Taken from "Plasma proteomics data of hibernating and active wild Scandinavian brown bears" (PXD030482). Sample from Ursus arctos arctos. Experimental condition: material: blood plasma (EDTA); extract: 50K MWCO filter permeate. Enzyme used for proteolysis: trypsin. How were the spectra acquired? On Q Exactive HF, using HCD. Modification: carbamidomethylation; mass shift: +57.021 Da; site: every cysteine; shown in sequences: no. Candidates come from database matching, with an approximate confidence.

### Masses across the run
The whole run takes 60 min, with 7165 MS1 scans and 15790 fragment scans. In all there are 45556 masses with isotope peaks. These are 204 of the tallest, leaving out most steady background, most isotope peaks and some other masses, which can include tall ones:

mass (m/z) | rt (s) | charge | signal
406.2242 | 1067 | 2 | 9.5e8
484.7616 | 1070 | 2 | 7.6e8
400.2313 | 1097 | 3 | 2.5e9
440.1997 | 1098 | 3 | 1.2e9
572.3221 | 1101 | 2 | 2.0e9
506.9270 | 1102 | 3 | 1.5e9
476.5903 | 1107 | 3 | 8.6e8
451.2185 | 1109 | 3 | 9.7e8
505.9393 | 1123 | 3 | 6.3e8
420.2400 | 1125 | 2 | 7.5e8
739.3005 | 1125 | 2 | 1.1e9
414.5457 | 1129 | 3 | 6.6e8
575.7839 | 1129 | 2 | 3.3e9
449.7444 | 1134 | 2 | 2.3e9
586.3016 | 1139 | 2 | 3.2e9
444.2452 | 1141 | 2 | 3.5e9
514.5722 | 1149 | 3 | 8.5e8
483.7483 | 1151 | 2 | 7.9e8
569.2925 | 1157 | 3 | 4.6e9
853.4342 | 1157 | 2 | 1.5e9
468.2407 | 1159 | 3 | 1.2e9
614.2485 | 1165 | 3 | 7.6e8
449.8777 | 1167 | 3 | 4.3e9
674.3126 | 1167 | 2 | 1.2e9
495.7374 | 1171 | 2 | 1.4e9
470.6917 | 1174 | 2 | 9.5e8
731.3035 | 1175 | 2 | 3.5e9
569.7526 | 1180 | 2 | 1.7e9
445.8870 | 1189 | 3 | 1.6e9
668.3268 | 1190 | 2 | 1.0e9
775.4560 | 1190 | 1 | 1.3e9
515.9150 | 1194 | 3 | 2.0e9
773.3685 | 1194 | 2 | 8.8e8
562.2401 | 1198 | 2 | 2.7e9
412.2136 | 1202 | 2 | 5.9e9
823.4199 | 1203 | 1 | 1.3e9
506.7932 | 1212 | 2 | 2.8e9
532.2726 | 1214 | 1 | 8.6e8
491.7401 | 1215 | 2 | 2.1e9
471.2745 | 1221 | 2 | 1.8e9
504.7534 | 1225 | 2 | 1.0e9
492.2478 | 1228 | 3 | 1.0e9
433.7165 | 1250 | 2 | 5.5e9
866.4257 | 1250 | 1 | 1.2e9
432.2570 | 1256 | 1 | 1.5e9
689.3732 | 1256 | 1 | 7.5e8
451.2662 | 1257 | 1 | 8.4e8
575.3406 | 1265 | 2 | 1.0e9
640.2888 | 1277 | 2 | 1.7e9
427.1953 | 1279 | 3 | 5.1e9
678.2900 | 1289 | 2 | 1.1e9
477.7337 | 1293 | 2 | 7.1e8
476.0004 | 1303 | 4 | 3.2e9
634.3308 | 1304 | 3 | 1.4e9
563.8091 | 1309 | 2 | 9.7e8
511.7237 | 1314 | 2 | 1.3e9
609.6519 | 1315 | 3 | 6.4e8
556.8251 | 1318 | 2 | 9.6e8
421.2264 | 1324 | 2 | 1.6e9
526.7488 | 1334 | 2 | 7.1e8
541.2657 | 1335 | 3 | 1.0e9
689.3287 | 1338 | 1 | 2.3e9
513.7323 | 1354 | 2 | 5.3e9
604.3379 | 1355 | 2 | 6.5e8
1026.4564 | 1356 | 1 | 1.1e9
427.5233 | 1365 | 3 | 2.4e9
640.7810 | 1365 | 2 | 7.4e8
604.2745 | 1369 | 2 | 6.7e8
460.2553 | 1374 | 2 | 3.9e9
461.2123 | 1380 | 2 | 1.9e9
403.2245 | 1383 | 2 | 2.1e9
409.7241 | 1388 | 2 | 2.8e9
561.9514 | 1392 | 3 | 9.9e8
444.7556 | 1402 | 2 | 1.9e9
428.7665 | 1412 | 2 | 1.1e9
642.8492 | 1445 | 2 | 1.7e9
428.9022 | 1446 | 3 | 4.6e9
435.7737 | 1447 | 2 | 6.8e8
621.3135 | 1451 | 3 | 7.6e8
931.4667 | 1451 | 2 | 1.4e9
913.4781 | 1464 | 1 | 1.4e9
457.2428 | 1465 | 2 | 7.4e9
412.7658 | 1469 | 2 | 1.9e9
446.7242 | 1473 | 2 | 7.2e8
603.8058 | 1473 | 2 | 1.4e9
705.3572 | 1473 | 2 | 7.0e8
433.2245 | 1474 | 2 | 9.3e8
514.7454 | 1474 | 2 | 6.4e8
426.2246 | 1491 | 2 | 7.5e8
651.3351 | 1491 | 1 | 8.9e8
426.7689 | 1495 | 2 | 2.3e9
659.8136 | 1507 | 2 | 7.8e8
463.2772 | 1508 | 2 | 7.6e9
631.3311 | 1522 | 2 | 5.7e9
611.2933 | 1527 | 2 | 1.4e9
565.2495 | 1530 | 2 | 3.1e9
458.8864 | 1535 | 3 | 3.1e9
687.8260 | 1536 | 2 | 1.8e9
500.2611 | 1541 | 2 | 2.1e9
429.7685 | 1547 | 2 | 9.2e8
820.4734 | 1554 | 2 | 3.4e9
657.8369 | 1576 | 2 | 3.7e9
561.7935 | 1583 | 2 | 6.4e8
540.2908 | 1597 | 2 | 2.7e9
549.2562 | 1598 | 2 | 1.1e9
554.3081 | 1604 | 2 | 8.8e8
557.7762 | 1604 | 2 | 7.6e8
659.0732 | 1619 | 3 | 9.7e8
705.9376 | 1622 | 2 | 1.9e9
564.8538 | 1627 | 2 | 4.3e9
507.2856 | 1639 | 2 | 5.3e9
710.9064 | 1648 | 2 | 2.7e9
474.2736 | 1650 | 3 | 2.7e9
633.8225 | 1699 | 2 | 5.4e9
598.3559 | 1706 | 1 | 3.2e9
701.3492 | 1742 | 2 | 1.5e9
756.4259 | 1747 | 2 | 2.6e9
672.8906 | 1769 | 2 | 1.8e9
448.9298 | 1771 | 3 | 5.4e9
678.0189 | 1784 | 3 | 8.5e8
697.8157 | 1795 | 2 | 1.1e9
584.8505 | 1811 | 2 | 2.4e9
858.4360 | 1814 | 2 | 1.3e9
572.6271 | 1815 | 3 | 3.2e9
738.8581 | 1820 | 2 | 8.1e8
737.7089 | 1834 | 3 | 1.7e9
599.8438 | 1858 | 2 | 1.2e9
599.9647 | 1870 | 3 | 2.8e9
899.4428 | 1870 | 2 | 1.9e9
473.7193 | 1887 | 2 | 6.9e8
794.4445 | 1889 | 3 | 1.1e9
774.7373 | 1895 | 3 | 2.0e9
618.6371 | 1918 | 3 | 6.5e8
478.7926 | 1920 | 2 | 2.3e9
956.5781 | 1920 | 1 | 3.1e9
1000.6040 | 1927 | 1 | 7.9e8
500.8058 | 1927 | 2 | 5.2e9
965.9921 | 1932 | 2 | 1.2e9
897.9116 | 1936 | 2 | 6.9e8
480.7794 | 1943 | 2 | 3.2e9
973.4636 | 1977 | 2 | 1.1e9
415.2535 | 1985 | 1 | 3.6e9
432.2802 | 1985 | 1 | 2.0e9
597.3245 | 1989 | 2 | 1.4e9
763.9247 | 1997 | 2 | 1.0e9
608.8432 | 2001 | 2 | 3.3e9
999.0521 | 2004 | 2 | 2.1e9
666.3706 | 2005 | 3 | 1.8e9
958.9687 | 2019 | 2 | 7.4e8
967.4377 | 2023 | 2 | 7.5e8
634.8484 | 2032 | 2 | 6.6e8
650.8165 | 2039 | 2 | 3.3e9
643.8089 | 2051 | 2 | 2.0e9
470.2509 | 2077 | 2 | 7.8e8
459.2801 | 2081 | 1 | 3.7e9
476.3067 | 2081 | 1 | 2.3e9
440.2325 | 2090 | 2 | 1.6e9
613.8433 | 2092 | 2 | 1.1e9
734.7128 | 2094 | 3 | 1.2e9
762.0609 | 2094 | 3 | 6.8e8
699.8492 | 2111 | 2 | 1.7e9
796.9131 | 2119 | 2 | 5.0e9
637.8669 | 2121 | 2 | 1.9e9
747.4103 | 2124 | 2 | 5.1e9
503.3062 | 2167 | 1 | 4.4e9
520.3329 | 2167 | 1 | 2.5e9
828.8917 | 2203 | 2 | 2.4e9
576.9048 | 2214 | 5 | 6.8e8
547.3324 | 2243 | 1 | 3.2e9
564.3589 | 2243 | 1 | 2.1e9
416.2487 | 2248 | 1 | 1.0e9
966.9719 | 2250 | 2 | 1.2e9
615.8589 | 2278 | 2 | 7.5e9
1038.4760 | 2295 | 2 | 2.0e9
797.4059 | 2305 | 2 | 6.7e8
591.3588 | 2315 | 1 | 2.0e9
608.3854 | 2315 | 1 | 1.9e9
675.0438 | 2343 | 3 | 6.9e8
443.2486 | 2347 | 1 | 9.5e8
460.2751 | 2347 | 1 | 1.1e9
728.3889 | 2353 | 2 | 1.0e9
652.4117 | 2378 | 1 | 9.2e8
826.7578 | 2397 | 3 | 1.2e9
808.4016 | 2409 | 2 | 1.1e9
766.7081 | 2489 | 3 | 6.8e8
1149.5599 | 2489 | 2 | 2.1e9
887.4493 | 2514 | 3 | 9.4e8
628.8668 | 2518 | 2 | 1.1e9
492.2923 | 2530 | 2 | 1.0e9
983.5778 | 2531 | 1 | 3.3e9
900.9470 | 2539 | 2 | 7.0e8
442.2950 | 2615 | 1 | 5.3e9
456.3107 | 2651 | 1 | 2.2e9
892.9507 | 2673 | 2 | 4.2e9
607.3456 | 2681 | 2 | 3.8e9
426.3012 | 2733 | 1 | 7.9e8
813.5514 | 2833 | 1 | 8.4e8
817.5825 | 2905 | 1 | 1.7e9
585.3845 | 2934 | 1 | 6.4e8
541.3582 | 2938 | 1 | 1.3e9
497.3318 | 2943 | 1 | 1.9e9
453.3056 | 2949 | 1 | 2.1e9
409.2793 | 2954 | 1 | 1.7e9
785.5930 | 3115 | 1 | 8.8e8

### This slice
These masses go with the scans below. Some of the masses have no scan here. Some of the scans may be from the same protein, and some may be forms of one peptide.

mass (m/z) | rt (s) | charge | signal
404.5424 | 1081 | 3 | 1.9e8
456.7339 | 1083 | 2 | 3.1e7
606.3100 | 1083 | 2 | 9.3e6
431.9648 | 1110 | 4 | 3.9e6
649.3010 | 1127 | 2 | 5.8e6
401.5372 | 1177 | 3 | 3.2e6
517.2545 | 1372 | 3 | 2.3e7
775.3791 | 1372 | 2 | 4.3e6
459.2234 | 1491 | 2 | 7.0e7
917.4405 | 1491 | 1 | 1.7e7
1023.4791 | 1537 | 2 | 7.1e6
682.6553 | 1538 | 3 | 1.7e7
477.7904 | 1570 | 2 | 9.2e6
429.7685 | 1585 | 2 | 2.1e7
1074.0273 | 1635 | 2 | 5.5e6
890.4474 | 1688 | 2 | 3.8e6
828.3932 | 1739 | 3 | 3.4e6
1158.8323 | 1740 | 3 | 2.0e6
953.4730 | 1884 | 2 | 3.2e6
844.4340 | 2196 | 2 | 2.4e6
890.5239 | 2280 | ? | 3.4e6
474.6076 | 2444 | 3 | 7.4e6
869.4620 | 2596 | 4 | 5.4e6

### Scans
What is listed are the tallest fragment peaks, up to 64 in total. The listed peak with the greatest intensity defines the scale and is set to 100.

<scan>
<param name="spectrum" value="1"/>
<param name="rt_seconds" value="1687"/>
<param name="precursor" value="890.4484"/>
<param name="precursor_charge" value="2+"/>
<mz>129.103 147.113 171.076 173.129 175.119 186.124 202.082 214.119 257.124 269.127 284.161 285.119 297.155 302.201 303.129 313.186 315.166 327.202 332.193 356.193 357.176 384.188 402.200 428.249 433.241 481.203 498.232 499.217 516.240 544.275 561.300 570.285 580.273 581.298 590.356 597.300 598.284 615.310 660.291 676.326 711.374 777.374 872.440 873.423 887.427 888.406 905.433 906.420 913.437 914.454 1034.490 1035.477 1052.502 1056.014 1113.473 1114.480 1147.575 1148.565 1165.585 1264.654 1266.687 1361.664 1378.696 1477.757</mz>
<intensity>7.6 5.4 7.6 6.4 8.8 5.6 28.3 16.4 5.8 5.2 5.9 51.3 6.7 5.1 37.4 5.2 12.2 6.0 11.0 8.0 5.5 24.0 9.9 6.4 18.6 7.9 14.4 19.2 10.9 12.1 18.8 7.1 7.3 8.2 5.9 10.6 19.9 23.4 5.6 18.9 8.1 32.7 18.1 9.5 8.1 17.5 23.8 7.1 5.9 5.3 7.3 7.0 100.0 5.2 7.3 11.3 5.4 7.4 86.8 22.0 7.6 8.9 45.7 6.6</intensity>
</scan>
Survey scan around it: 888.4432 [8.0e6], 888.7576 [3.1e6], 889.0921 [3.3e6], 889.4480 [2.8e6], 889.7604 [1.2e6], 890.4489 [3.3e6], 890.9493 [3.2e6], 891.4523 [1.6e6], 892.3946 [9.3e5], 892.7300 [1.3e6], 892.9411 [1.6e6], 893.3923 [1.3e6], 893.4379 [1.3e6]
Leading candidate: SNTVNVIFQTDQTGQK - near certain
From: Complement C1s subcomponent (C1S, A0A452SF74, Ursus americanus)
Annotated peaks: {"y1-H2O": 129.103, "y1": 147.113, "int. VN-CO": 186.124, "b2": 202.082, "int. VN": 214.119, "b3-H2O": 285.119, "b3": 303.129, "int. VNV": 313.186, "y3-NH3": 315.166, "int. NVI": 327.202, "y3": 332.193, "b4-H2O": 384.188, "b4": 402.200, "y4": 433.241, "b5-H2O": 498.232, "b5-NH3": 499.217, "b5": 516.240, "y5-NH3": 544.275, "y5": 561.300, "b6-H2O": 597.300, "b6-NH3": 598.284, "b6": 615.310, "y6": 676.326, "b7-NH3": 711.374, "y7": 777.374, "y8-H2O": 887.427, "y8-NH3": 888.406, "y8": 905.433, "y9-H2O": 1034.490, "y9-NH3": 1035.477, "y9": 1052.502, "y10-H2O": 1147.575, "y10-NH3": 1148.565, "y10": 1165.585, "y11": 1264.654, "y12-NH3": 1361.664, "y12": 1378.696, "y13": 1477.757}

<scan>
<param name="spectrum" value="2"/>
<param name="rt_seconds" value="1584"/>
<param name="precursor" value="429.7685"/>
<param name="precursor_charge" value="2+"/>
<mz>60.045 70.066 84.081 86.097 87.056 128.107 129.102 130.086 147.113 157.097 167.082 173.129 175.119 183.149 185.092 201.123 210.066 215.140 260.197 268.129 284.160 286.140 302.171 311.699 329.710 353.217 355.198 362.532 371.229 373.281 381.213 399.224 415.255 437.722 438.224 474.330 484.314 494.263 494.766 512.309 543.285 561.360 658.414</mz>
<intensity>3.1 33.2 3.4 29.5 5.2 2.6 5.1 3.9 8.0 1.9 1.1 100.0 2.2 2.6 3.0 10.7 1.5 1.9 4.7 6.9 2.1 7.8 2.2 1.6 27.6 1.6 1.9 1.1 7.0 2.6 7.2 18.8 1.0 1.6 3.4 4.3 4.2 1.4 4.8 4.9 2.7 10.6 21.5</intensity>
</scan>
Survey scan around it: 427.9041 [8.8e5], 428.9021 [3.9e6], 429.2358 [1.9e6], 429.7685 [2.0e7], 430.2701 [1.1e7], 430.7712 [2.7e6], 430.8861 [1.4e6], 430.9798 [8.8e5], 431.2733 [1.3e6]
Leading candidate: SLPSTLIK - near certain
From: Ig-like domain-containing protein (A0A452TS12, Ursus maritimus)
Annotated peaks: {"a1": 60.045, "imm(P)": 70.066, "imm(K-NH3)": 84.081, "imm(L/I)": 86.097, "y1-H2O": 129.102, "y1-NH3": 130.086, "y1": 147.113, "int. PS-CO": 157.097, "int. PS-H2O": 167.082, "a2": 173.129, "int. PS": 185.092, "b2": 201.123, "int. TL": 215.140, "y2": 260.197, "int. PST-H2O": 268.129, "int. STL-H2O": 284.160, "int. PST": 286.140, "int. STL": 302.171, "y6^2": 329.710, "y3": 373.281, "int. LPST": 399.224, "int. STLI": 415.255, "y4": 474.330, "int. PSTLI": 512.309, "y5": 561.360, "y6": 658.414}

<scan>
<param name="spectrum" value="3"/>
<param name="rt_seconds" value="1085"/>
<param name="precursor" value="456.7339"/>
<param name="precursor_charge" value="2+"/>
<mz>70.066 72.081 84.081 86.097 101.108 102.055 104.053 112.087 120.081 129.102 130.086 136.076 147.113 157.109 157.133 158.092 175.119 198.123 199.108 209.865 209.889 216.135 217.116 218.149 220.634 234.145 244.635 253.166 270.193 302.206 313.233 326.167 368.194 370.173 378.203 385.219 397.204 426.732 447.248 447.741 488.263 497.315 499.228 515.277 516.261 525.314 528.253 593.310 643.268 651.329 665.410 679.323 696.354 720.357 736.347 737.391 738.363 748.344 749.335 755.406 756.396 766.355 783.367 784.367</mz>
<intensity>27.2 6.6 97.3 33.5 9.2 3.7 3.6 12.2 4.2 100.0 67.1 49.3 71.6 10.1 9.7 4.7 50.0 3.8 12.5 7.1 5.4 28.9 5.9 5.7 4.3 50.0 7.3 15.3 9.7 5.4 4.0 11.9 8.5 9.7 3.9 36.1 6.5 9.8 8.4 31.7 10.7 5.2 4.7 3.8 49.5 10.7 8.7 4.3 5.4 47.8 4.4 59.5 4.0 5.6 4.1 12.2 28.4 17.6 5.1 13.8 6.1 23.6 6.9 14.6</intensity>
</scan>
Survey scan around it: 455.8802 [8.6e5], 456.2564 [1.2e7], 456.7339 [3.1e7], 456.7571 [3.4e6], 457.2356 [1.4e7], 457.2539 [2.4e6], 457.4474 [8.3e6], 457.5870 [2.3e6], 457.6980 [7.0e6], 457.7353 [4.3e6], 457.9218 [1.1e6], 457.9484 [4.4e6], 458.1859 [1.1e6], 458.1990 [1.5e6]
Leading candidate: IRDMYSK - near certain
From: Apolipoprotein C-II (APOC2, A0A452QJS6, Ursus americanus)
Annotated peaks: {"imm(K-NH3)": 84.081, "imm(L/I)": 86.097, "imm(K)": 101.108, "imm(M)": 104.053, "imm(R-NH3)": 112.087, "y1-H2O": 129.102, "y1-NH3": 130.086, "imm(Y)": 136.076, "y1": 147.113, "y2-H2O": 216.135, "y2-NH3": 217.116, "y2": 234.145, "b2-NH3": 253.166, "b2": 270.193, "b3-NH3": 368.194, "b3": 385.219, "y3": 397.204, "a4": 488.263, "b4-NH3": 499.228, "b4": 516.261, "y4": 528.253, "a5": 651.329, "b5": 679.323, "a6": 738.363, "b6-H2O": 748.344, "b6-NH3": 749.335, "b6": 766.355}

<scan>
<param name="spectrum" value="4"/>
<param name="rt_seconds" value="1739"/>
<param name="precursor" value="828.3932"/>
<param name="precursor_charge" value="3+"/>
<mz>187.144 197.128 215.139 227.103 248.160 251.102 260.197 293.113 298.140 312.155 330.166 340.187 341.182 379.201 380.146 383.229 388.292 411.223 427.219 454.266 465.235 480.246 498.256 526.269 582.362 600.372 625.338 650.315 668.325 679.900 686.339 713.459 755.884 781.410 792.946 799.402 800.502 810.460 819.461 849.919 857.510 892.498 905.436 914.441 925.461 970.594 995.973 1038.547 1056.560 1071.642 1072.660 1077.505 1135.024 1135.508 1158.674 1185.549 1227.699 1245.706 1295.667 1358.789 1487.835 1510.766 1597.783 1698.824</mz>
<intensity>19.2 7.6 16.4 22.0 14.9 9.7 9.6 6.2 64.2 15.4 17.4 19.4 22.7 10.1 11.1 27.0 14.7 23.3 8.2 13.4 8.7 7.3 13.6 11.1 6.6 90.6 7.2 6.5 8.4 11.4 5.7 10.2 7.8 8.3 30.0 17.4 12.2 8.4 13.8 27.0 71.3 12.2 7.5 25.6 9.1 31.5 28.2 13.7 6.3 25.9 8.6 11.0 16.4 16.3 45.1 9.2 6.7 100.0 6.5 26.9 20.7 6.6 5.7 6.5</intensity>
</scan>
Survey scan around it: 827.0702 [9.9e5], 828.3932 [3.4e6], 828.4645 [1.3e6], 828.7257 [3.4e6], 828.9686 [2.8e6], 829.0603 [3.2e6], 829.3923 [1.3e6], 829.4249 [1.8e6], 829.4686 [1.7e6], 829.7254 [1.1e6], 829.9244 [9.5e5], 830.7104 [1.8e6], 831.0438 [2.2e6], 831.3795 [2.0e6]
Leading candidate: ITDYYETSSQCSRPGIVFMTK - near certain
From: Chemokine interleukin-8-like domain-containing protein (A0A452QK18, Ursus americanus)
Annotated peaks: {"a2": 187.144, "b2-H2O": 197.128, "b2": 215.139, "y2": 248.160, "b3-H2O": 312.155, "b3": 330.166, "y3": 379.201, "int. TDY": 380.146, "y4": 526.269, "y5": 625.338, "y13^2": 755.884, "y14^2": 799.402, "y15^2": 849.919, "y8": 892.498, "y16-H2O^2": 905.436, "y16^2": 914.441, "y17^2": 995.973, "y18^2": 1077.505, "y19^2": 1135.024, "y20^2": 1185.549, "y11": 1295.667, "y14": 1597.783, "y15": 1698.824}

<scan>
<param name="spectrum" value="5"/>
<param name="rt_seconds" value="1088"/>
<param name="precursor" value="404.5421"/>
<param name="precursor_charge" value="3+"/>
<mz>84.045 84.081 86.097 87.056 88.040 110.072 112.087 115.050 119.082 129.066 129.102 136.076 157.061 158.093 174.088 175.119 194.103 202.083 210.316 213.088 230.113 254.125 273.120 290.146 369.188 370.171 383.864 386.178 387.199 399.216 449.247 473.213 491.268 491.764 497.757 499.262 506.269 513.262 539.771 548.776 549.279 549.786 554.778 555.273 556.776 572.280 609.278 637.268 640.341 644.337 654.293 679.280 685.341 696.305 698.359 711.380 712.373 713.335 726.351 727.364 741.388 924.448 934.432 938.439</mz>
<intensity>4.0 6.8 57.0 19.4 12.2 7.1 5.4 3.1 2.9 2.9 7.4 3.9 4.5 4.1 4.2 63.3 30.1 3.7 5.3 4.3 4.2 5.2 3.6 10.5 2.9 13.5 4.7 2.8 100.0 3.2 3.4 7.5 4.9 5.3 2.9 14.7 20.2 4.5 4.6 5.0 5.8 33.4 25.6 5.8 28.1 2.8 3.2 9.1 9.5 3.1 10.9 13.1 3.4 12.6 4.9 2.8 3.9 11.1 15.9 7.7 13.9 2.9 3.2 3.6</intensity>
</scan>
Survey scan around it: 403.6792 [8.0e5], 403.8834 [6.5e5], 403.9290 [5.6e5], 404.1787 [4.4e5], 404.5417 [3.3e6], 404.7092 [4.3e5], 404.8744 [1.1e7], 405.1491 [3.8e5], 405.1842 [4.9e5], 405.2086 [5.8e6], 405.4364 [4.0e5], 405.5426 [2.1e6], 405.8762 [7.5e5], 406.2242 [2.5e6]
Leading candidate: VSNRDPGVPDR - near certain
From: Ig-like domain-containing protein (A0A452TS12, Ursus maritimus)
Annotated peaks: {"imm(N)": 87.056, "imm(D)": 88.040, "imm(R-NH3)": 112.087, "y1-NH3": 158.093, "int. SN-CO": 174.088, "y1": 175.119, "y3^2": 194.103, "int. SN": 202.083, "int. DP": 213.088, "y2-NH3": 273.120, "y2": 290.146, "y3-H2O": 369.188, "y3-NH3": 370.171, "int. NRD": 386.178, "y3": 387.199, "int. SNRD": 473.213, "y9^2": 513.262, "y10^2": 556.776, "b5": 572.280, "y6": 640.341, "a7": 698.359, "b7": 726.351}

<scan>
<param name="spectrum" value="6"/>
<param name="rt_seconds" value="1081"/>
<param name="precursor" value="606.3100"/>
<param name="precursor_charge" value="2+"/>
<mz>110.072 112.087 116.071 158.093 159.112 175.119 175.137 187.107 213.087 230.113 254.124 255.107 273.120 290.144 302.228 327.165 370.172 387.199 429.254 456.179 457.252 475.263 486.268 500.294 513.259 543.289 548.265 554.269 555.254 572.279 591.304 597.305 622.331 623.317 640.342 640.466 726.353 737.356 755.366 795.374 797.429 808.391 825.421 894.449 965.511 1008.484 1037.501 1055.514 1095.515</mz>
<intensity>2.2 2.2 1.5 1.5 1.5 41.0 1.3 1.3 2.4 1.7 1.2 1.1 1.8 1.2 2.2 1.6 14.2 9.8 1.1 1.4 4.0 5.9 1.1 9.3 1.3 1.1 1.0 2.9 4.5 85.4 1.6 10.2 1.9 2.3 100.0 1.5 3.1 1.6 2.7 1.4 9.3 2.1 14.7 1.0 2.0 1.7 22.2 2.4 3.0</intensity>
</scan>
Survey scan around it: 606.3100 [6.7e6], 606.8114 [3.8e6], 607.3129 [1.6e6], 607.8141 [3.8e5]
The same neutral mass as scan 5, in a different charge state and at about the same time. The peaks in common include that scan's b5, b7, y1, y2, y3, y6 and y9^2.
Leading candidate: VSNRDPGVPDR - near certain
From: Ig-like domain-containing protein (A0A452TS12, Ursus maritimus)
Annotated peaks: {"imm(R-NH3)": 112.087, "y1-NH3": 158.093, "a2": 159.112, "y1": 175.119, "b2": 187.107, "int. DP": 213.087, "y2-NH3": 273.120, "y2": 290.144, "y3-NH3": 370.172, "y3": 387.199, "a4": 429.254, "b4": 457.252, "y4": 486.268, "y9^2": 513.259, "y5": 543.289, "y10-NH3^2": 548.265, "b5-H2O": 554.269, "b5-NH3": 555.254, "b5": 572.279, "parent-H2O^2": 597.305, "y6-H2O": 622.331, "y6-NH3": 623.317, "y6": 640.342, "b7": 726.353, "y7-H2O": 737.356, "y7": 755.366, "a8": 797.429, "b8-NH3": 808.391, "b8": 825.421, "y8-NH3": 894.449, "y9-NH3": 1008.484, "b10": 1037.501, "y10-NH3": 1095.515}

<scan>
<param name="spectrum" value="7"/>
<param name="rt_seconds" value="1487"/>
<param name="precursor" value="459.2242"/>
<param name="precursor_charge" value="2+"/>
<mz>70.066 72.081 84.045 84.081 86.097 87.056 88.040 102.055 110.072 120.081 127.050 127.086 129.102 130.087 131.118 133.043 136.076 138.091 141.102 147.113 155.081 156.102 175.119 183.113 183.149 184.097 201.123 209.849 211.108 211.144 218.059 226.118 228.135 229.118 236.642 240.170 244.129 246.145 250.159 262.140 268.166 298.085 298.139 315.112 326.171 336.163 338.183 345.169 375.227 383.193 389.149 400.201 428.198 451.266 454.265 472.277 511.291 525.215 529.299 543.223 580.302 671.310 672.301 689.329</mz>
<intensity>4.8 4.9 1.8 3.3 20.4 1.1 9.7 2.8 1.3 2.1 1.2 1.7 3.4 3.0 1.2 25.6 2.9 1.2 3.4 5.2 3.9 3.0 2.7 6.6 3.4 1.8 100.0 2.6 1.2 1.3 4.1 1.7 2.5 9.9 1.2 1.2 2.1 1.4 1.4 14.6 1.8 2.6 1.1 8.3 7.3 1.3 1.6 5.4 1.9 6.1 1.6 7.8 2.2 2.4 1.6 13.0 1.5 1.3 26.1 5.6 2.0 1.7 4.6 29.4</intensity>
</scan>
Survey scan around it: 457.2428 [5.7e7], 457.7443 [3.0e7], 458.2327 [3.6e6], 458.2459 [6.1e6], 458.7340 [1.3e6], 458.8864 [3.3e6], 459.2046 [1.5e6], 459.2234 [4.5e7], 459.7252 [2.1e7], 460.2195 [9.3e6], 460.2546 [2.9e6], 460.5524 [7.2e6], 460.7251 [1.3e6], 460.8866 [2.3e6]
Leading candidate: DLCGPLDK - near certain
From: Alpha-1-acid glycoprotein (LOC103680130, A0A384DLK6, Ursus maritimus)
Annotated peaks: {"imm(P)": 70.066, "imm(K-NH3)": 84.081, "imm(L/I)": 86.097, "a1": 88.040, "int. GP-CO": 127.086, "y1-H2O": 129.102, "y1-NH3": 130.087, "imm(C(cam))": 133.043, "y1": 147.113, "int. GP": 155.081, "int. PL-CO": 183.149, "a2": 201.123, "b2-H2O": 211.108, "int. PL": 211.144, "int. CG": 218.059, "b2": 229.118, "y4^2": 236.642, "y2-H2O": 244.129, "y2": 262.140, "int. GPL": 268.166, "int. CGP": 315.112, "int. PLD": 326.171, "y6-H2O^2": 336.163, "y6^2": 345.169, "y3": 375.227, "int. GPLD": 383.193, "b3": 389.149, "int. LCGP": 428.198, "y4-H2O": 454.265, "y4": 472.277, "y5-H2O": 511.291, "b5-H2O": 525.215, "y5": 529.299, "b5": 543.223, "y6-NH3": 672.301, "y6": 689.329}

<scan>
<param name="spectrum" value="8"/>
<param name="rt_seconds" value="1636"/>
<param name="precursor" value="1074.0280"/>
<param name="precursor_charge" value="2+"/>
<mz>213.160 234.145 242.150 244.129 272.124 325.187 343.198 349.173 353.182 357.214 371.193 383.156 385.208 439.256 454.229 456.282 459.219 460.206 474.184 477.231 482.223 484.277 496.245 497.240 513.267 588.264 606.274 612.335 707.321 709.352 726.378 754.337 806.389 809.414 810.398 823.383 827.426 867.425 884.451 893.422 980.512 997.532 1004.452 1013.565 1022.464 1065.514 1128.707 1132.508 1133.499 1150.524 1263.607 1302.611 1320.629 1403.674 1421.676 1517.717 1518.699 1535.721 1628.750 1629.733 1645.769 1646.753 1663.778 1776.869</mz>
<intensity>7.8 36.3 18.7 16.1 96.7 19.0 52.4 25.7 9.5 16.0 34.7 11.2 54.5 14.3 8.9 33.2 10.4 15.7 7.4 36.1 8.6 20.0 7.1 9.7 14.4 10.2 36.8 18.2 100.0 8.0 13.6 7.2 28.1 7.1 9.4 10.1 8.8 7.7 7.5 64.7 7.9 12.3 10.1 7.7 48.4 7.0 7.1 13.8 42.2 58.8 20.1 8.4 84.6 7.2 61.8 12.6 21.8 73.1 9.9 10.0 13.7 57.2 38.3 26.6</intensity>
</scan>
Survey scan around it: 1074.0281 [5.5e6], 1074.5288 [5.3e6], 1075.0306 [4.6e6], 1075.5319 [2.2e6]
Leading candidate: VDGVIQNTGIQESVTEQDSK - near certain
From: Ig-like domain-containing protein (A0A452TS12, Ursus maritimus)
Annotated peaks: {"int. VI": 213.160, "y2": 234.145, "int. IQ": 242.150, "a3": 244.129, "b3": 272.124, "a4": 343.198, "y3": 349.173, "b4-H2O": 353.182, "b4": 371.193, "int. DGVI": 385.208, "a5": 456.282, "y4-H2O": 459.219, "y4-NH3": 460.206, "int. TEQD": 474.184, "y4": 477.231, "b5": 484.277, "y5-H2O": 588.264, "y5": 606.274, "b6": 612.335, "y6": 707.321, "b7-NH3": 709.352, "b7": 726.378, "y7": 806.389, "b8-H2O": 809.414, "b8-NH3": 810.398, "y15-H2O^2": 823.383, "b8": 827.426, "b9-NH3": 867.425, "b9": 884.451, "y8": 893.422, "b10-NH3": 980.512, "b10": 997.532, "y9-H2O": 1004.452, "y9": 1022.464, "parent-NH3^2": 1065.514, "y10-H2O": 1132.508, "y10-NH3": 1133.499, "y10": 1150.524, "y11": 1263.607, "y12-H2O": 1302.611, "y12": 1320.629, "y13-H2O": 1403.674, "y13": 1421.676, "y14-H2O": 1517.717, "y14-NH3": 1518.699, "y14": 1535.721, "y15-H2O": 1645.769, "y15-NH3": 1646.753, "y15": 1663.778, "y16": 1776.869}

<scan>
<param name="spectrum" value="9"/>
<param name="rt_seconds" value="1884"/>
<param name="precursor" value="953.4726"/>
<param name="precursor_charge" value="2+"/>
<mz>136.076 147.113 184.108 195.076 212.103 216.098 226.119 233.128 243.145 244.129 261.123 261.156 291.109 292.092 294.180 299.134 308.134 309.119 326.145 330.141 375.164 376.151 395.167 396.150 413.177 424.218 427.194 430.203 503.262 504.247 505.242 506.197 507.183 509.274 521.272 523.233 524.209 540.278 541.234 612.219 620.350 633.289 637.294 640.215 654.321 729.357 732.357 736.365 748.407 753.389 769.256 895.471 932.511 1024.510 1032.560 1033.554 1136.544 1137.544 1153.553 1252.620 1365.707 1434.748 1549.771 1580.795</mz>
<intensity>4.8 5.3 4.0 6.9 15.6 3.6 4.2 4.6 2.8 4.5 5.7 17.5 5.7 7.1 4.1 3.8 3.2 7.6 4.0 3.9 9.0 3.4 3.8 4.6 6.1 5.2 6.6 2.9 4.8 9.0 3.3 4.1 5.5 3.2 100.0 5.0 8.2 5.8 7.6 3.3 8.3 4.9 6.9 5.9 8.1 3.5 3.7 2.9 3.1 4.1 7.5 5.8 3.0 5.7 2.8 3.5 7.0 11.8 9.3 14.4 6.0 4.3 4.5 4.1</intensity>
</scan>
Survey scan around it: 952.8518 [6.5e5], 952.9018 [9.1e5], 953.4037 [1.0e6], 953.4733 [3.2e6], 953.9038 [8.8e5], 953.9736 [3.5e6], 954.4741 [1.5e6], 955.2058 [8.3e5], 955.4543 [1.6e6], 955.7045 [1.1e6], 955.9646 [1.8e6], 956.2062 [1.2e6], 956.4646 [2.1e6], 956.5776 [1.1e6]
Leading candidate: NPNSQIVEEFQVPYNK - near certain
From: Complement C1s subcomponent (C1S, A0A452SF74, Ursus americanus)
Annotated peaks: {"imm(Y)": 136.076, "y1": 147.113, "a2": 184.108, "b2-NH3": 195.076, "b2": 212.103, "int. SQ": 216.098, "int. PY-CO": 233.128, "y2-H2O": 243.145, "y2-NH3": 244.129, "int. PY": 261.123, "y2": 261.156, "int. PNS": 299.134, "b3-H2O": 308.134, "b3-NH3": 309.119, "b3": 326.145, "int. NSQ": 330.141, "int. PYN": 375.164, "b4-H2O": 395.167, "b4-NH3": 396.150, "b4": 413.177, "y3": 424.218, "int. PNSQ": 427.194, "y4-H2O": 503.262, "y4-NH3": 504.247, "y4": 521.272, "b5-NH3": 524.209, "int. PNSQI": 540.278, "b5": 541.234, "b6-NH3": 637.294, "b6": 654.321, "b7-NH3": 736.365, "b7": 753.389, "y7": 895.471, "y8": 1024.510, "y9": 1153.553, "y10": 1252.620, "y11": 1365.707, "y13": 1580.795}

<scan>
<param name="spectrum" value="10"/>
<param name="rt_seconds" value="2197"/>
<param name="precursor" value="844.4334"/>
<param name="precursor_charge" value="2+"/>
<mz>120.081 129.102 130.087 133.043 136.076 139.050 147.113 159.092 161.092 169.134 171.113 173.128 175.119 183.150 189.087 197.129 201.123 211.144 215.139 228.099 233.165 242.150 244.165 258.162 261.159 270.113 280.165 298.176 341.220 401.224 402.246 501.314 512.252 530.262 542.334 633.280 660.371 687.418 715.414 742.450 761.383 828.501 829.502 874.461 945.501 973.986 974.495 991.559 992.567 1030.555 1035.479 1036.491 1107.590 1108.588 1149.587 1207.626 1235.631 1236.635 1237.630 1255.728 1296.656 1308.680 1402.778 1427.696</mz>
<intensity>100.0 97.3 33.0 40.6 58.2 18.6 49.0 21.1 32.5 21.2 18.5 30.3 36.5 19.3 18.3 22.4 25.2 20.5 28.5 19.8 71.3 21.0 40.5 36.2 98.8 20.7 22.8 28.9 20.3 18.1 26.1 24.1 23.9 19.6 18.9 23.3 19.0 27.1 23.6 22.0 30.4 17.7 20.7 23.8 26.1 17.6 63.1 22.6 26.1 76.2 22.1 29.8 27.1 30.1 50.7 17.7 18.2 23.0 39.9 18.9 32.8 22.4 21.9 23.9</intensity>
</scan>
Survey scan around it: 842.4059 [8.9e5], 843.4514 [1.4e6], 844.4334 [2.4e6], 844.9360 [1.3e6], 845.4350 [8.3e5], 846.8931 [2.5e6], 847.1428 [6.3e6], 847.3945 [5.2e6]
Leading candidate: IFMFGFALKDEQNK - near certain
From: Alpha-1-acid glycoprotein (LOC103680130, A0A384DLK6, Ursus maritimus)
Annotated peaks: {"imm(F)": 120.081, "y1-H2O": 129.102, "y1-NH3": 130.087, "y1": 147.113, "a2": 233.165, "b2": 261.159, "y5": 633.280, "y6": 761.383, "y7": 874.461, "y8": 945.501, "y10": 1149.587, "y11": 1296.656, "b12": 1427.696}

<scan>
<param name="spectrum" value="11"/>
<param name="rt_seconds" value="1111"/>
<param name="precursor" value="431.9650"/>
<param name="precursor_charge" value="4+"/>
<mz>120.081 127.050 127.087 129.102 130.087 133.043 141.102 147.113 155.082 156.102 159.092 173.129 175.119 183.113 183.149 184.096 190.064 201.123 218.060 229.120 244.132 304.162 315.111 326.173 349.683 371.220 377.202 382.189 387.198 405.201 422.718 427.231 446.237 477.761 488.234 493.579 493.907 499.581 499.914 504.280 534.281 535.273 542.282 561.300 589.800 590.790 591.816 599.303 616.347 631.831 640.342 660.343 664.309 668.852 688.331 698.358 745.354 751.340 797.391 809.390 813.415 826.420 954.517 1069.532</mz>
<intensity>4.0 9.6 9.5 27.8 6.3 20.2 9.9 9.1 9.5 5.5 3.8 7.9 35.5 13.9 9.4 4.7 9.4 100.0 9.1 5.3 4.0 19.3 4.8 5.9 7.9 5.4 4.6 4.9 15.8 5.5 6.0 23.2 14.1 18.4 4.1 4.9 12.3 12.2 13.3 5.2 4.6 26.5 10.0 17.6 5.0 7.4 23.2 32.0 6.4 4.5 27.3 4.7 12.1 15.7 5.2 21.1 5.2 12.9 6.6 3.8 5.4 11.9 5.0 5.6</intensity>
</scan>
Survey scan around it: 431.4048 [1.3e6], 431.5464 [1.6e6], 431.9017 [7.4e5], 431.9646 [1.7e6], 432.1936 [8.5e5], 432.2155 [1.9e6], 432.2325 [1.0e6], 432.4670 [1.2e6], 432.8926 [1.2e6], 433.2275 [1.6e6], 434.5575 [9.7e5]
Compared with scan 7, the neutral mass is about 807.40 Da heavier. Shared peaks include scan 7's b2. Shifted by that mass, divided by the ion's charge: that scan's y1 to 954.517 (y7 here), y2 to 1069.532 (y8 here), y4^2 to 640.342 (y10^2 here).
Leading candidate: DLCGPLDKQHKEER - near certain
From: Alpha-1-acid glycoprotein (LOC103680130, A0A384DLK6, Ursus maritimus)
Annotated peaks: {"int. GP-CO": 127.087, "imm(C(cam))": 133.043, "int. GP": 155.082, "y1": 175.119, "int. CG-CO": 190.064, "a2": 201.123, "int. CG": 218.060, "b2": 229.120, "int. DK": 244.132, "y2": 304.162, "int. CGP": 315.111, "int. PLD": 326.173, "y5^2": 349.683, "y6-NH3^2": 405.201, "y10^3": 427.231, "y11^3": 446.237, "y7^2": 477.761, "y12^3": 499.581, "y12^3 iso1": 499.914, "y8^2": 535.273, "y4": 561.300, "y9^2": 591.816, "y10-NH3^2": 631.831, "y10^2": 640.342, "y11-NH3^2": 660.343, "y11^2": 668.852, "y5": 698.358, "y6-NH3": 809.390, "y6": 826.420, "y7": 954.517, "y8": 1069.532}

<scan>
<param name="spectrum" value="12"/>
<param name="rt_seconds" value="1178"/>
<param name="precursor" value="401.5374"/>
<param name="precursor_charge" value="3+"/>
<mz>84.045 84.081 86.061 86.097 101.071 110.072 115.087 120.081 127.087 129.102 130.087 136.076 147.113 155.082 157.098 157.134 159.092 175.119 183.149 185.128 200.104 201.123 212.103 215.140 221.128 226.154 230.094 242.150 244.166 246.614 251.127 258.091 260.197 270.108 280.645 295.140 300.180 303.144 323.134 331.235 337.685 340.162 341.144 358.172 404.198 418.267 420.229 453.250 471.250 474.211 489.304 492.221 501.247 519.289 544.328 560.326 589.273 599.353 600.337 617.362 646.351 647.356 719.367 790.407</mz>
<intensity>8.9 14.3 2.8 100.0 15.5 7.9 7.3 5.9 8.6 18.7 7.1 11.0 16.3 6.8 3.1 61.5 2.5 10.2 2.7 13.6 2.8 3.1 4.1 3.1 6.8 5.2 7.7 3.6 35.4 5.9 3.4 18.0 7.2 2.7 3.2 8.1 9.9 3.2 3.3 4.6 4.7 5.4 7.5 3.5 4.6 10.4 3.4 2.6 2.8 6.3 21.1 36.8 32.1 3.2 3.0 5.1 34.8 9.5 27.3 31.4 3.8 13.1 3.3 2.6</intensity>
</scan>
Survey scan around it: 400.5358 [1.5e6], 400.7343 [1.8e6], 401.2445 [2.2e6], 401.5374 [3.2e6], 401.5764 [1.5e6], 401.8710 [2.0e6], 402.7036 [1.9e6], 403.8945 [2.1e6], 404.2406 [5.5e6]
Leading candidate: YRGDPIPCPK - near certain
From: Complement C1s subcomponent (C1S, A0A452SF74, Ursus americanus)
Annotated peaks: {"imm(K-NH3)": 84.081, "imm(L/I)": 86.097, "y1-H2O": 129.102, "y1-NH3": 130.087, "imm(Y)": 136.076, "y1": 147.113, "y2-H2O": 226.154, "int. PC-CO": 230.094, "y2": 244.166, "b4^2": 246.614, "y4^2": 251.127, "int. PC": 258.091, "int. GDP": 270.108, "b5^2": 295.140, "b2-NH3": 303.144, "y3": 404.198, "b4-H2O": 474.211, "b4": 492.221, "y4": 501.247, "b5": 589.273}

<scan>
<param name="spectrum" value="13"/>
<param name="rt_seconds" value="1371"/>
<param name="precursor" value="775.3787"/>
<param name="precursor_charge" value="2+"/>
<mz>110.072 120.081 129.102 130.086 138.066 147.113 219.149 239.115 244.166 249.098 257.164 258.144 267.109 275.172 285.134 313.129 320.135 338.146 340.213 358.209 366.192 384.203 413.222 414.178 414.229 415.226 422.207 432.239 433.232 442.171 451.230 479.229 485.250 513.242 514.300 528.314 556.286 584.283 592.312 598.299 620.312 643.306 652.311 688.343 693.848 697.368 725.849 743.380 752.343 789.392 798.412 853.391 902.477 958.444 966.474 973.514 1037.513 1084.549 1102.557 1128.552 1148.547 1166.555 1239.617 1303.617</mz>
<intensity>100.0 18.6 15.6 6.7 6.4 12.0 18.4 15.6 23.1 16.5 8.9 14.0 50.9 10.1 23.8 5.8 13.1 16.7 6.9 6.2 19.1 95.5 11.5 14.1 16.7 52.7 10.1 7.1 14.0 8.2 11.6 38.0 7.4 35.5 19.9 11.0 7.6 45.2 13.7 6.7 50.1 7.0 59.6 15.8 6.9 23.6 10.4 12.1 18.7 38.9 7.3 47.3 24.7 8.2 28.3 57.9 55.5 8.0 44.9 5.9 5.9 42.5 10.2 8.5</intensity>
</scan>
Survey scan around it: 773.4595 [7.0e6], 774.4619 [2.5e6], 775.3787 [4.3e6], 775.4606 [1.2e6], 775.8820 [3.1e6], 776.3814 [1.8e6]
Leading candidate: VFHEAITCIGM[+15.9949]QK - near certain
From: Alpha-1-acid glycoprotein (LOC103680130, A0A384DLK6, Ursus maritimus)
Annotated peaks: {"imm(H)": 110.072, "imm(F)": 120.081, "y1-H2O": 129.102, "y1-NH3": 130.086, "y1": 147.113, "a2": 219.149, "int. HE-CO": 239.115, "int. HE-H2O": 249.098, "y2-NH3": 258.144, "int. HE": 267.109, "y2": 275.172, "int. FH": 285.134, "int. HEA-H2O": 320.135, "int. HEA": 338.146, "y3-CH4SO": 358.209, "b3-H2O": 366.192, "b3": 384.203, "int. FHE": 414.178, "y3": 422.207, "int. HEAI": 451.230, "y4": 479.229, "a4": 485.250, "b4": 513.242, "y5-CH4SO": 528.314, "a5": 556.286, "b5": 584.283, "y5": 592.312, "y11-CH4SO^2": 620.312, "y11-H2O^2": 643.306, "y11^2": 652.311, "y6-CH4SO": 688.343, "y12-CH4SO^2": 693.848, "b6": 697.368, "y12^2": 725.849, "parent-CH4SO^2": 743.380, "y6": 752.343, "y7-CH4SO": 789.392, "b7": 798.412, "y7": 853.391, "y8-CH4SO": 902.477, "b8": 958.444, "y8": 966.474, "y9-CH4SO": 973.514, "y9": 1037.513, "y10-CH4SO": 1102.557, "b10": 1128.552, "y10-H2O": 1148.547, "y10": 1166.555, "y11-CH4SO": 1239.617, "y11": 1303.617}

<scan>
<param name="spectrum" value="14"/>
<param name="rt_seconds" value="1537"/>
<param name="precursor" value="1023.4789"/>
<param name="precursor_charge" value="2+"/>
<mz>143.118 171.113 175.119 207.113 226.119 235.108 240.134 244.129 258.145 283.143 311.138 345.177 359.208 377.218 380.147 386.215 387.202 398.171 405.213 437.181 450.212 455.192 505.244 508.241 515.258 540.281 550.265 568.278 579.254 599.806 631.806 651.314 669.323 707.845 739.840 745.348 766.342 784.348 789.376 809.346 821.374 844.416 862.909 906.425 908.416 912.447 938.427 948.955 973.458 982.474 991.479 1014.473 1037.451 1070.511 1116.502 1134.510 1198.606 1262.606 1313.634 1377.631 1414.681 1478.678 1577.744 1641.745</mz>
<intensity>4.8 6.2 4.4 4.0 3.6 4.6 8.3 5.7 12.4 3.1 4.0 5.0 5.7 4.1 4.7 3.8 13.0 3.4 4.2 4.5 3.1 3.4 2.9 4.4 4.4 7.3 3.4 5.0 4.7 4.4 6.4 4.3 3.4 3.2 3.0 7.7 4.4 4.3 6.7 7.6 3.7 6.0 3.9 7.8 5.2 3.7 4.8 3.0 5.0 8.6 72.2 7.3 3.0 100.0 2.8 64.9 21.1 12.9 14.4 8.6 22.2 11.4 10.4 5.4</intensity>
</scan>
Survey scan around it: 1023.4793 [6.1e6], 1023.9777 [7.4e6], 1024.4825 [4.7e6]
Leading candidate: GLSFYTDKPEVTEEQM[+15.9949]R - near certain
From: Alpha-1-acid glycoprotein (LOC103680130, A0A384DLK6, Ursus maritimus)
Annotated peaks: {"a2": 143.118, "b2": 171.113, "y1": 175.119, "int. SF-CO": 207.113, "int. SF": 235.108, "b3-H2O": 240.134, "int. DK": 244.129, "b3": 258.145, "int. FY-CO": 283.143, "int. FY": 311.138, "int. TDK": 345.177, "a4": 377.218, "int. YTD": 380.147, "y3-CH4SO": 386.215, "b4-H2O": 387.202, "int. SFY": 398.171, "b4": 405.213, "y3": 450.212, "int. YTDK": 508.241, "y4-CH4SO": 515.258, "a5": 540.281, "b5-H2O": 550.265, "b5": 568.278, "y4": 579.254, "y10-CH4SO^2": 599.806, "y10^2": 631.806, "b6-H2O": 651.314, "b6": 669.323, "y12-CH4SO^2": 707.845, "y12^2": 739.840, "y6-CH4SO": 745.348, "b7-H2O": 766.342, "b7": 784.348, "y13-CH4SO^2": 789.376, "y6": 809.346, "y13^2": 821.374, "y7-CH4SO": 844.416, "b15^2": 862.909, "y15-CH4SO^2": 906.425, "y7": 908.416, "b8": 912.447, "y15^2": 938.427, "y8-CH4SO": 973.458, "b9-H2O": 991.479, "parent-H2O^2": 1014.473, "y8": 1037.451, "y9-CH4SO": 1070.511, "y9-H2O": 1116.502, "y9": 1134.510, "y10-CH4SO": 1198.606, "y10": 1262.606, "y11-CH4SO": 1313.634, "y11": 1377.631, "y12-CH4SO": 1414.681, "y12": 1478.678, "y13-CH4SO": 1577.744, "y13": 1641.745}

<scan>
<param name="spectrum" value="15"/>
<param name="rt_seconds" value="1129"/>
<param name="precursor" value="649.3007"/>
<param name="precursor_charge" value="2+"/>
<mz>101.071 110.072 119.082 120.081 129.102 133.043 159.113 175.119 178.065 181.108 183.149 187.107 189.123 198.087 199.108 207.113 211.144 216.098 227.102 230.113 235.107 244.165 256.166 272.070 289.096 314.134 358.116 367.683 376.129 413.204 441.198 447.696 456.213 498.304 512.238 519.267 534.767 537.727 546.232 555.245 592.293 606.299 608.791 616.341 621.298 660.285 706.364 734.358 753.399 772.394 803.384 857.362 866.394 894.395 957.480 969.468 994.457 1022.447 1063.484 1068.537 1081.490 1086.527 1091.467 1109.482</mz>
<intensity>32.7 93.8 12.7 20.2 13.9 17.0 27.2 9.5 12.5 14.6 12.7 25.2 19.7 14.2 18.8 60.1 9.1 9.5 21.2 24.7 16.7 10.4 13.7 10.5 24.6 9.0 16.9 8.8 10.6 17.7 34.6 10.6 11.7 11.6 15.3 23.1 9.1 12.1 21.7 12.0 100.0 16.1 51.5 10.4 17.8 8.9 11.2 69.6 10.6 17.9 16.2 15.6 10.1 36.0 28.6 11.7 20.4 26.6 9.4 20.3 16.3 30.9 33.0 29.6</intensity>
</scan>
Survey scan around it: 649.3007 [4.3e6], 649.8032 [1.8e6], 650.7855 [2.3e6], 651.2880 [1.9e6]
Leading candidate: SFQRSQCQSVA - near certain
From: Ig-like domain-containing protein (A0A452TS12, Ursus maritimus)
Annotated peaks: {"imm(Q)": 101.071, "imm(F)": 120.081, "imm(C(cam))": 133.043, "y2": 189.123, "a2": 207.113, "b2": 235.107, "int. SQC-H2O": 358.116, "b6^2": 367.683, "int. SQC": 376.129, "b7^2": 447.696, "b4": 519.267, "y5-H2O": 546.232, "b9^2": 555.245, "b5": 606.299, "a6": 706.364, "b6": 734.358, "a7": 866.394, "b7": 894.395, "a8": 994.457, "b8": 1022.447, "y9": 1063.484, "a9": 1081.490, "b9-H2O": 1091.467, "b9": 1109.482}

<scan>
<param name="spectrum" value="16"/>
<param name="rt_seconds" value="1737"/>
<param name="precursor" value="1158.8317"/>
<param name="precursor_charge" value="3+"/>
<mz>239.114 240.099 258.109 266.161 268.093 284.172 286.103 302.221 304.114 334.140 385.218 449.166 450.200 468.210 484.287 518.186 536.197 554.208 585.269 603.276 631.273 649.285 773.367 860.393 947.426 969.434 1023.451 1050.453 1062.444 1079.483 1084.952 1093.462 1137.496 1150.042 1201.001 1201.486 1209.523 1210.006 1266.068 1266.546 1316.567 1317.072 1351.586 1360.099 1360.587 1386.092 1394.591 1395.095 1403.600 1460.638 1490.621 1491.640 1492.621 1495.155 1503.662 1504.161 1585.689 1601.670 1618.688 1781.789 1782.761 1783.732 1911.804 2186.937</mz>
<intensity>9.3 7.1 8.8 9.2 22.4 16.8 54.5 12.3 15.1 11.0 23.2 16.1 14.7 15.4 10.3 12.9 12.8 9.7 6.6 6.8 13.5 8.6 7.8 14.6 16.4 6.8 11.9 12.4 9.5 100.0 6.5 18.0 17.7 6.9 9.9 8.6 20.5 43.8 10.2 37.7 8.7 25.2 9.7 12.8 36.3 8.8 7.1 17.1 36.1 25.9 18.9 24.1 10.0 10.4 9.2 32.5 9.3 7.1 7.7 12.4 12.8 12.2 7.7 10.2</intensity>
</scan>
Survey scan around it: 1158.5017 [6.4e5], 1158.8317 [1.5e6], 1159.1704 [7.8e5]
Leading candidate: DSTYSLSSTLTMSSTEYQSHENYSCEVTHK as its M+2 isotope - very likely or DSTYSLSSTLTMSSTEYQ[+0.9840]SHENYSCEVTHK as its M+1 isotope - long shot
The 1 Da shift has two readings: isotope or deamidation.
From: Ig-like domain-containing protein (A0A452TS12, Ursus maritimus)
Annotated peaks under the best match: {"int. TH": 239.114, "y2-H2O": 266.161, "y2": 284.172, "b3-H2O": 286.103, "b3": 304.114, "y3": 385.218, "b4-H2O": 449.166, "y4": 484.287, "b5-H2O": 536.197, "b5": 554.208, "b6-H2O": 649.285, "y6": 773.367, "y7": 860.393, "y8": 1023.451, "y18-NH3^2": 1084.952, "y18^2": 1093.462, "y9": 1137.496, "y20-NH3^2": 1201.001, "y20^2": 1209.523, "y10": 1266.546, "y22^2": 1316.567, "y22^2 iso1": 1317.072, "y23-NH3^2": 1351.586, "y23^2": 1360.099, "y24-H2O^2": 1394.591, "y24-NH3^2": 1395.095, "y11": 1403.600, "y12": 1490.621, "y26-NH3^2": 1495.155, "y26^2": 1503.662, "y26^2 iso1": 1504.161, "y13-NH3": 1601.670, "y13": 1618.688}

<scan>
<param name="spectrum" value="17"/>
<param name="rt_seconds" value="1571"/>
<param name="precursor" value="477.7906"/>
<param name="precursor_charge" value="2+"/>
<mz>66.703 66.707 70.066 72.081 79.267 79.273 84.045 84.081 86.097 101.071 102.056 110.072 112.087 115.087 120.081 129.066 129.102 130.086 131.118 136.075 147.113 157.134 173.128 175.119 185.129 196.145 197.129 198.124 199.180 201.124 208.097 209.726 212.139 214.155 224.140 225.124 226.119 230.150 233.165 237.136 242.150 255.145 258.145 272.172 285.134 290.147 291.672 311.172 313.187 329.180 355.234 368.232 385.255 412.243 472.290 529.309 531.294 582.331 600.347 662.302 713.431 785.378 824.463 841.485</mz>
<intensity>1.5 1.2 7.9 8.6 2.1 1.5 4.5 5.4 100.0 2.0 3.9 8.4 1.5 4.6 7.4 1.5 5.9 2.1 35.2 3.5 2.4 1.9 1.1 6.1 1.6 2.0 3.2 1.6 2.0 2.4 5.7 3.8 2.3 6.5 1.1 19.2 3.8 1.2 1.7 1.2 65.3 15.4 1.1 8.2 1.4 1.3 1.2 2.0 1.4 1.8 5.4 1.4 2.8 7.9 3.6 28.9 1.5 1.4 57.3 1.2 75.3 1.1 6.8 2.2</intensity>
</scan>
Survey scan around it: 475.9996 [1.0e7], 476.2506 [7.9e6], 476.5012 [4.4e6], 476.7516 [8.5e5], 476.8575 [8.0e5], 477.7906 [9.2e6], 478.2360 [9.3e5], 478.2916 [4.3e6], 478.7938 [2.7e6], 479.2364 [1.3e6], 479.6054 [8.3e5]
Leading candidate: LQIAGSLPR - near certain
From: LRRCT domain-containing protein (A0A452QF24, Ursus americanus)
Annotated peaks: {"imm(P)": 70.066, "imm(Q-NH3)": 84.045, "imm(L/I)": 86.097, "imm(Q)": 101.071, "imm(R-NH3)": 112.087, "int. AG": 129.066, "int. IA-CO": 157.134, "int. SL-CO": 173.128, "y1": 175.119, "int. IA": 185.129, "int. SL": 201.124, "a2": 214.155, "b2-H2O": 224.140, "b2-NH3": 225.124, "b2": 242.150, "y2-NH3": 255.145, "int. GSL": 258.145, "y2": 272.172, "y6-H2O^2": 291.672, "int. QIA": 313.187, "int. IAGS": 329.180, "b3": 355.234, "y3-NH3": 368.232, "y3": 385.255, "y8-H2O^2": 412.243, "y4": 472.290, "y5": 529.309, "y6-H2O": 582.331, "y6": 600.347, "y7": 713.431, "y8-NH3": 824.463, "y8": 841.485}

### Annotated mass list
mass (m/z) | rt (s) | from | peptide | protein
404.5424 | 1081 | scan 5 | VSNRDPGVPDR | Ig-like domain-containing protein (A0A452TS12)
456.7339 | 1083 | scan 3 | IRDMYSK | APOC2
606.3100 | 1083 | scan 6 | VSNRDPGVPDR | Ig-like domain-containing protein (A0A452TS12)
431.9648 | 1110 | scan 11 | DLCGPLDKQHKEER | Alpha-1-acid glycoprotein (A0A384DLK6)
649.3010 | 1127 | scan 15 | SFQRSQCQSVA | Ig-like domain-containing protein (A0A452TS12)
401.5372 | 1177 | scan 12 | YRGDPIPCPK | C1S
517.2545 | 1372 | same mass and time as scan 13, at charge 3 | VFHEAITCIGM[+15.9949]QK | Alpha-1-acid glycoprotein (A0A384DLK6)
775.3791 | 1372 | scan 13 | VFHEAITCIGM[+15.9949]QK | Alpha-1-acid glycoprotein (A0A384DLK6)
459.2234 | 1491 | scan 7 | DLCGPLDK | Alpha-1-acid glycoprotein (A0A384DLK6)
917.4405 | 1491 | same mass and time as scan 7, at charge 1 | DLCGPLDK | Alpha-1-acid glycoprotein (A0A384DLK6)
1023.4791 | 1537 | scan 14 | GLSFYTDKPEVTEEQM[+15.9949]R | Alpha-1-acid glycoprotein (A0A384DLK6)
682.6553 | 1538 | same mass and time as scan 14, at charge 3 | GLSFYTDKPEVTEEQM[+15.9949]R | Alpha-1-acid glycoprotein (A0A384DLK6)
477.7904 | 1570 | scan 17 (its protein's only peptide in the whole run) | LQIAGSLPR | LRRCT domain-containing protein (A0A452QF24) (rests on one peptide)
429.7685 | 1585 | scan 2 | SLPSTLIK | Ig-like domain-containing protein (A0A452TS12)
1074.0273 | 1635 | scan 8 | VDGVIQNTGIQESVTEQDSK | Ig-like domain-containing protein (A0A452TS12)
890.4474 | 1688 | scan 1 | SNTVNVIFQTDQTGQK | C1S
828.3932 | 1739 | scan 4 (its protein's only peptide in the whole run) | ITDYYETSSQCSRPGIVFMTK | Chemokine interleukin-8-like domain-containing protein (A0A452QK18) (rests on one peptide)
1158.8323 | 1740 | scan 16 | DSTYSLSSTLTMSSTEYQSHENYSCEVTHK as its M+2 isotope | Ig-like domain-containing protein (A0A452TS12)
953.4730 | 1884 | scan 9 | NPNSQIVEEFQVPYNK | C1S
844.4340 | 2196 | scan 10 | IFMFGFALKDEQNK | Alpha-1-acid glycoprotein (A0A384DLK6)
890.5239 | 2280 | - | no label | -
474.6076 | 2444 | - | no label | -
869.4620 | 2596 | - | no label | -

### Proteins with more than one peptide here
- Scans 1, 9 and 12: 3 peptides of Complement C1s subcomponent (C1S, A0A452SF74, Ursus americanus). These scans cover residues 96-111, 271-286 and 293-302 of its 695 residues.
- Scans 2, 5, 6, 8, 15 and 16: 5 peptides of Ig-like domain-containing protein (A0A452TS12, Ursus maritimus). These scans cover residues 61-71 and 160-228 of its 228 residues.
- Scans 7, 10, 11, 13 and 14: 5 peptides of Alpha-1-acid glycoprotein (LOC103680130, A0A384DLK6, Ursus maritimus). These scans cover residues 127-170 and 181-194 of its 205 residues.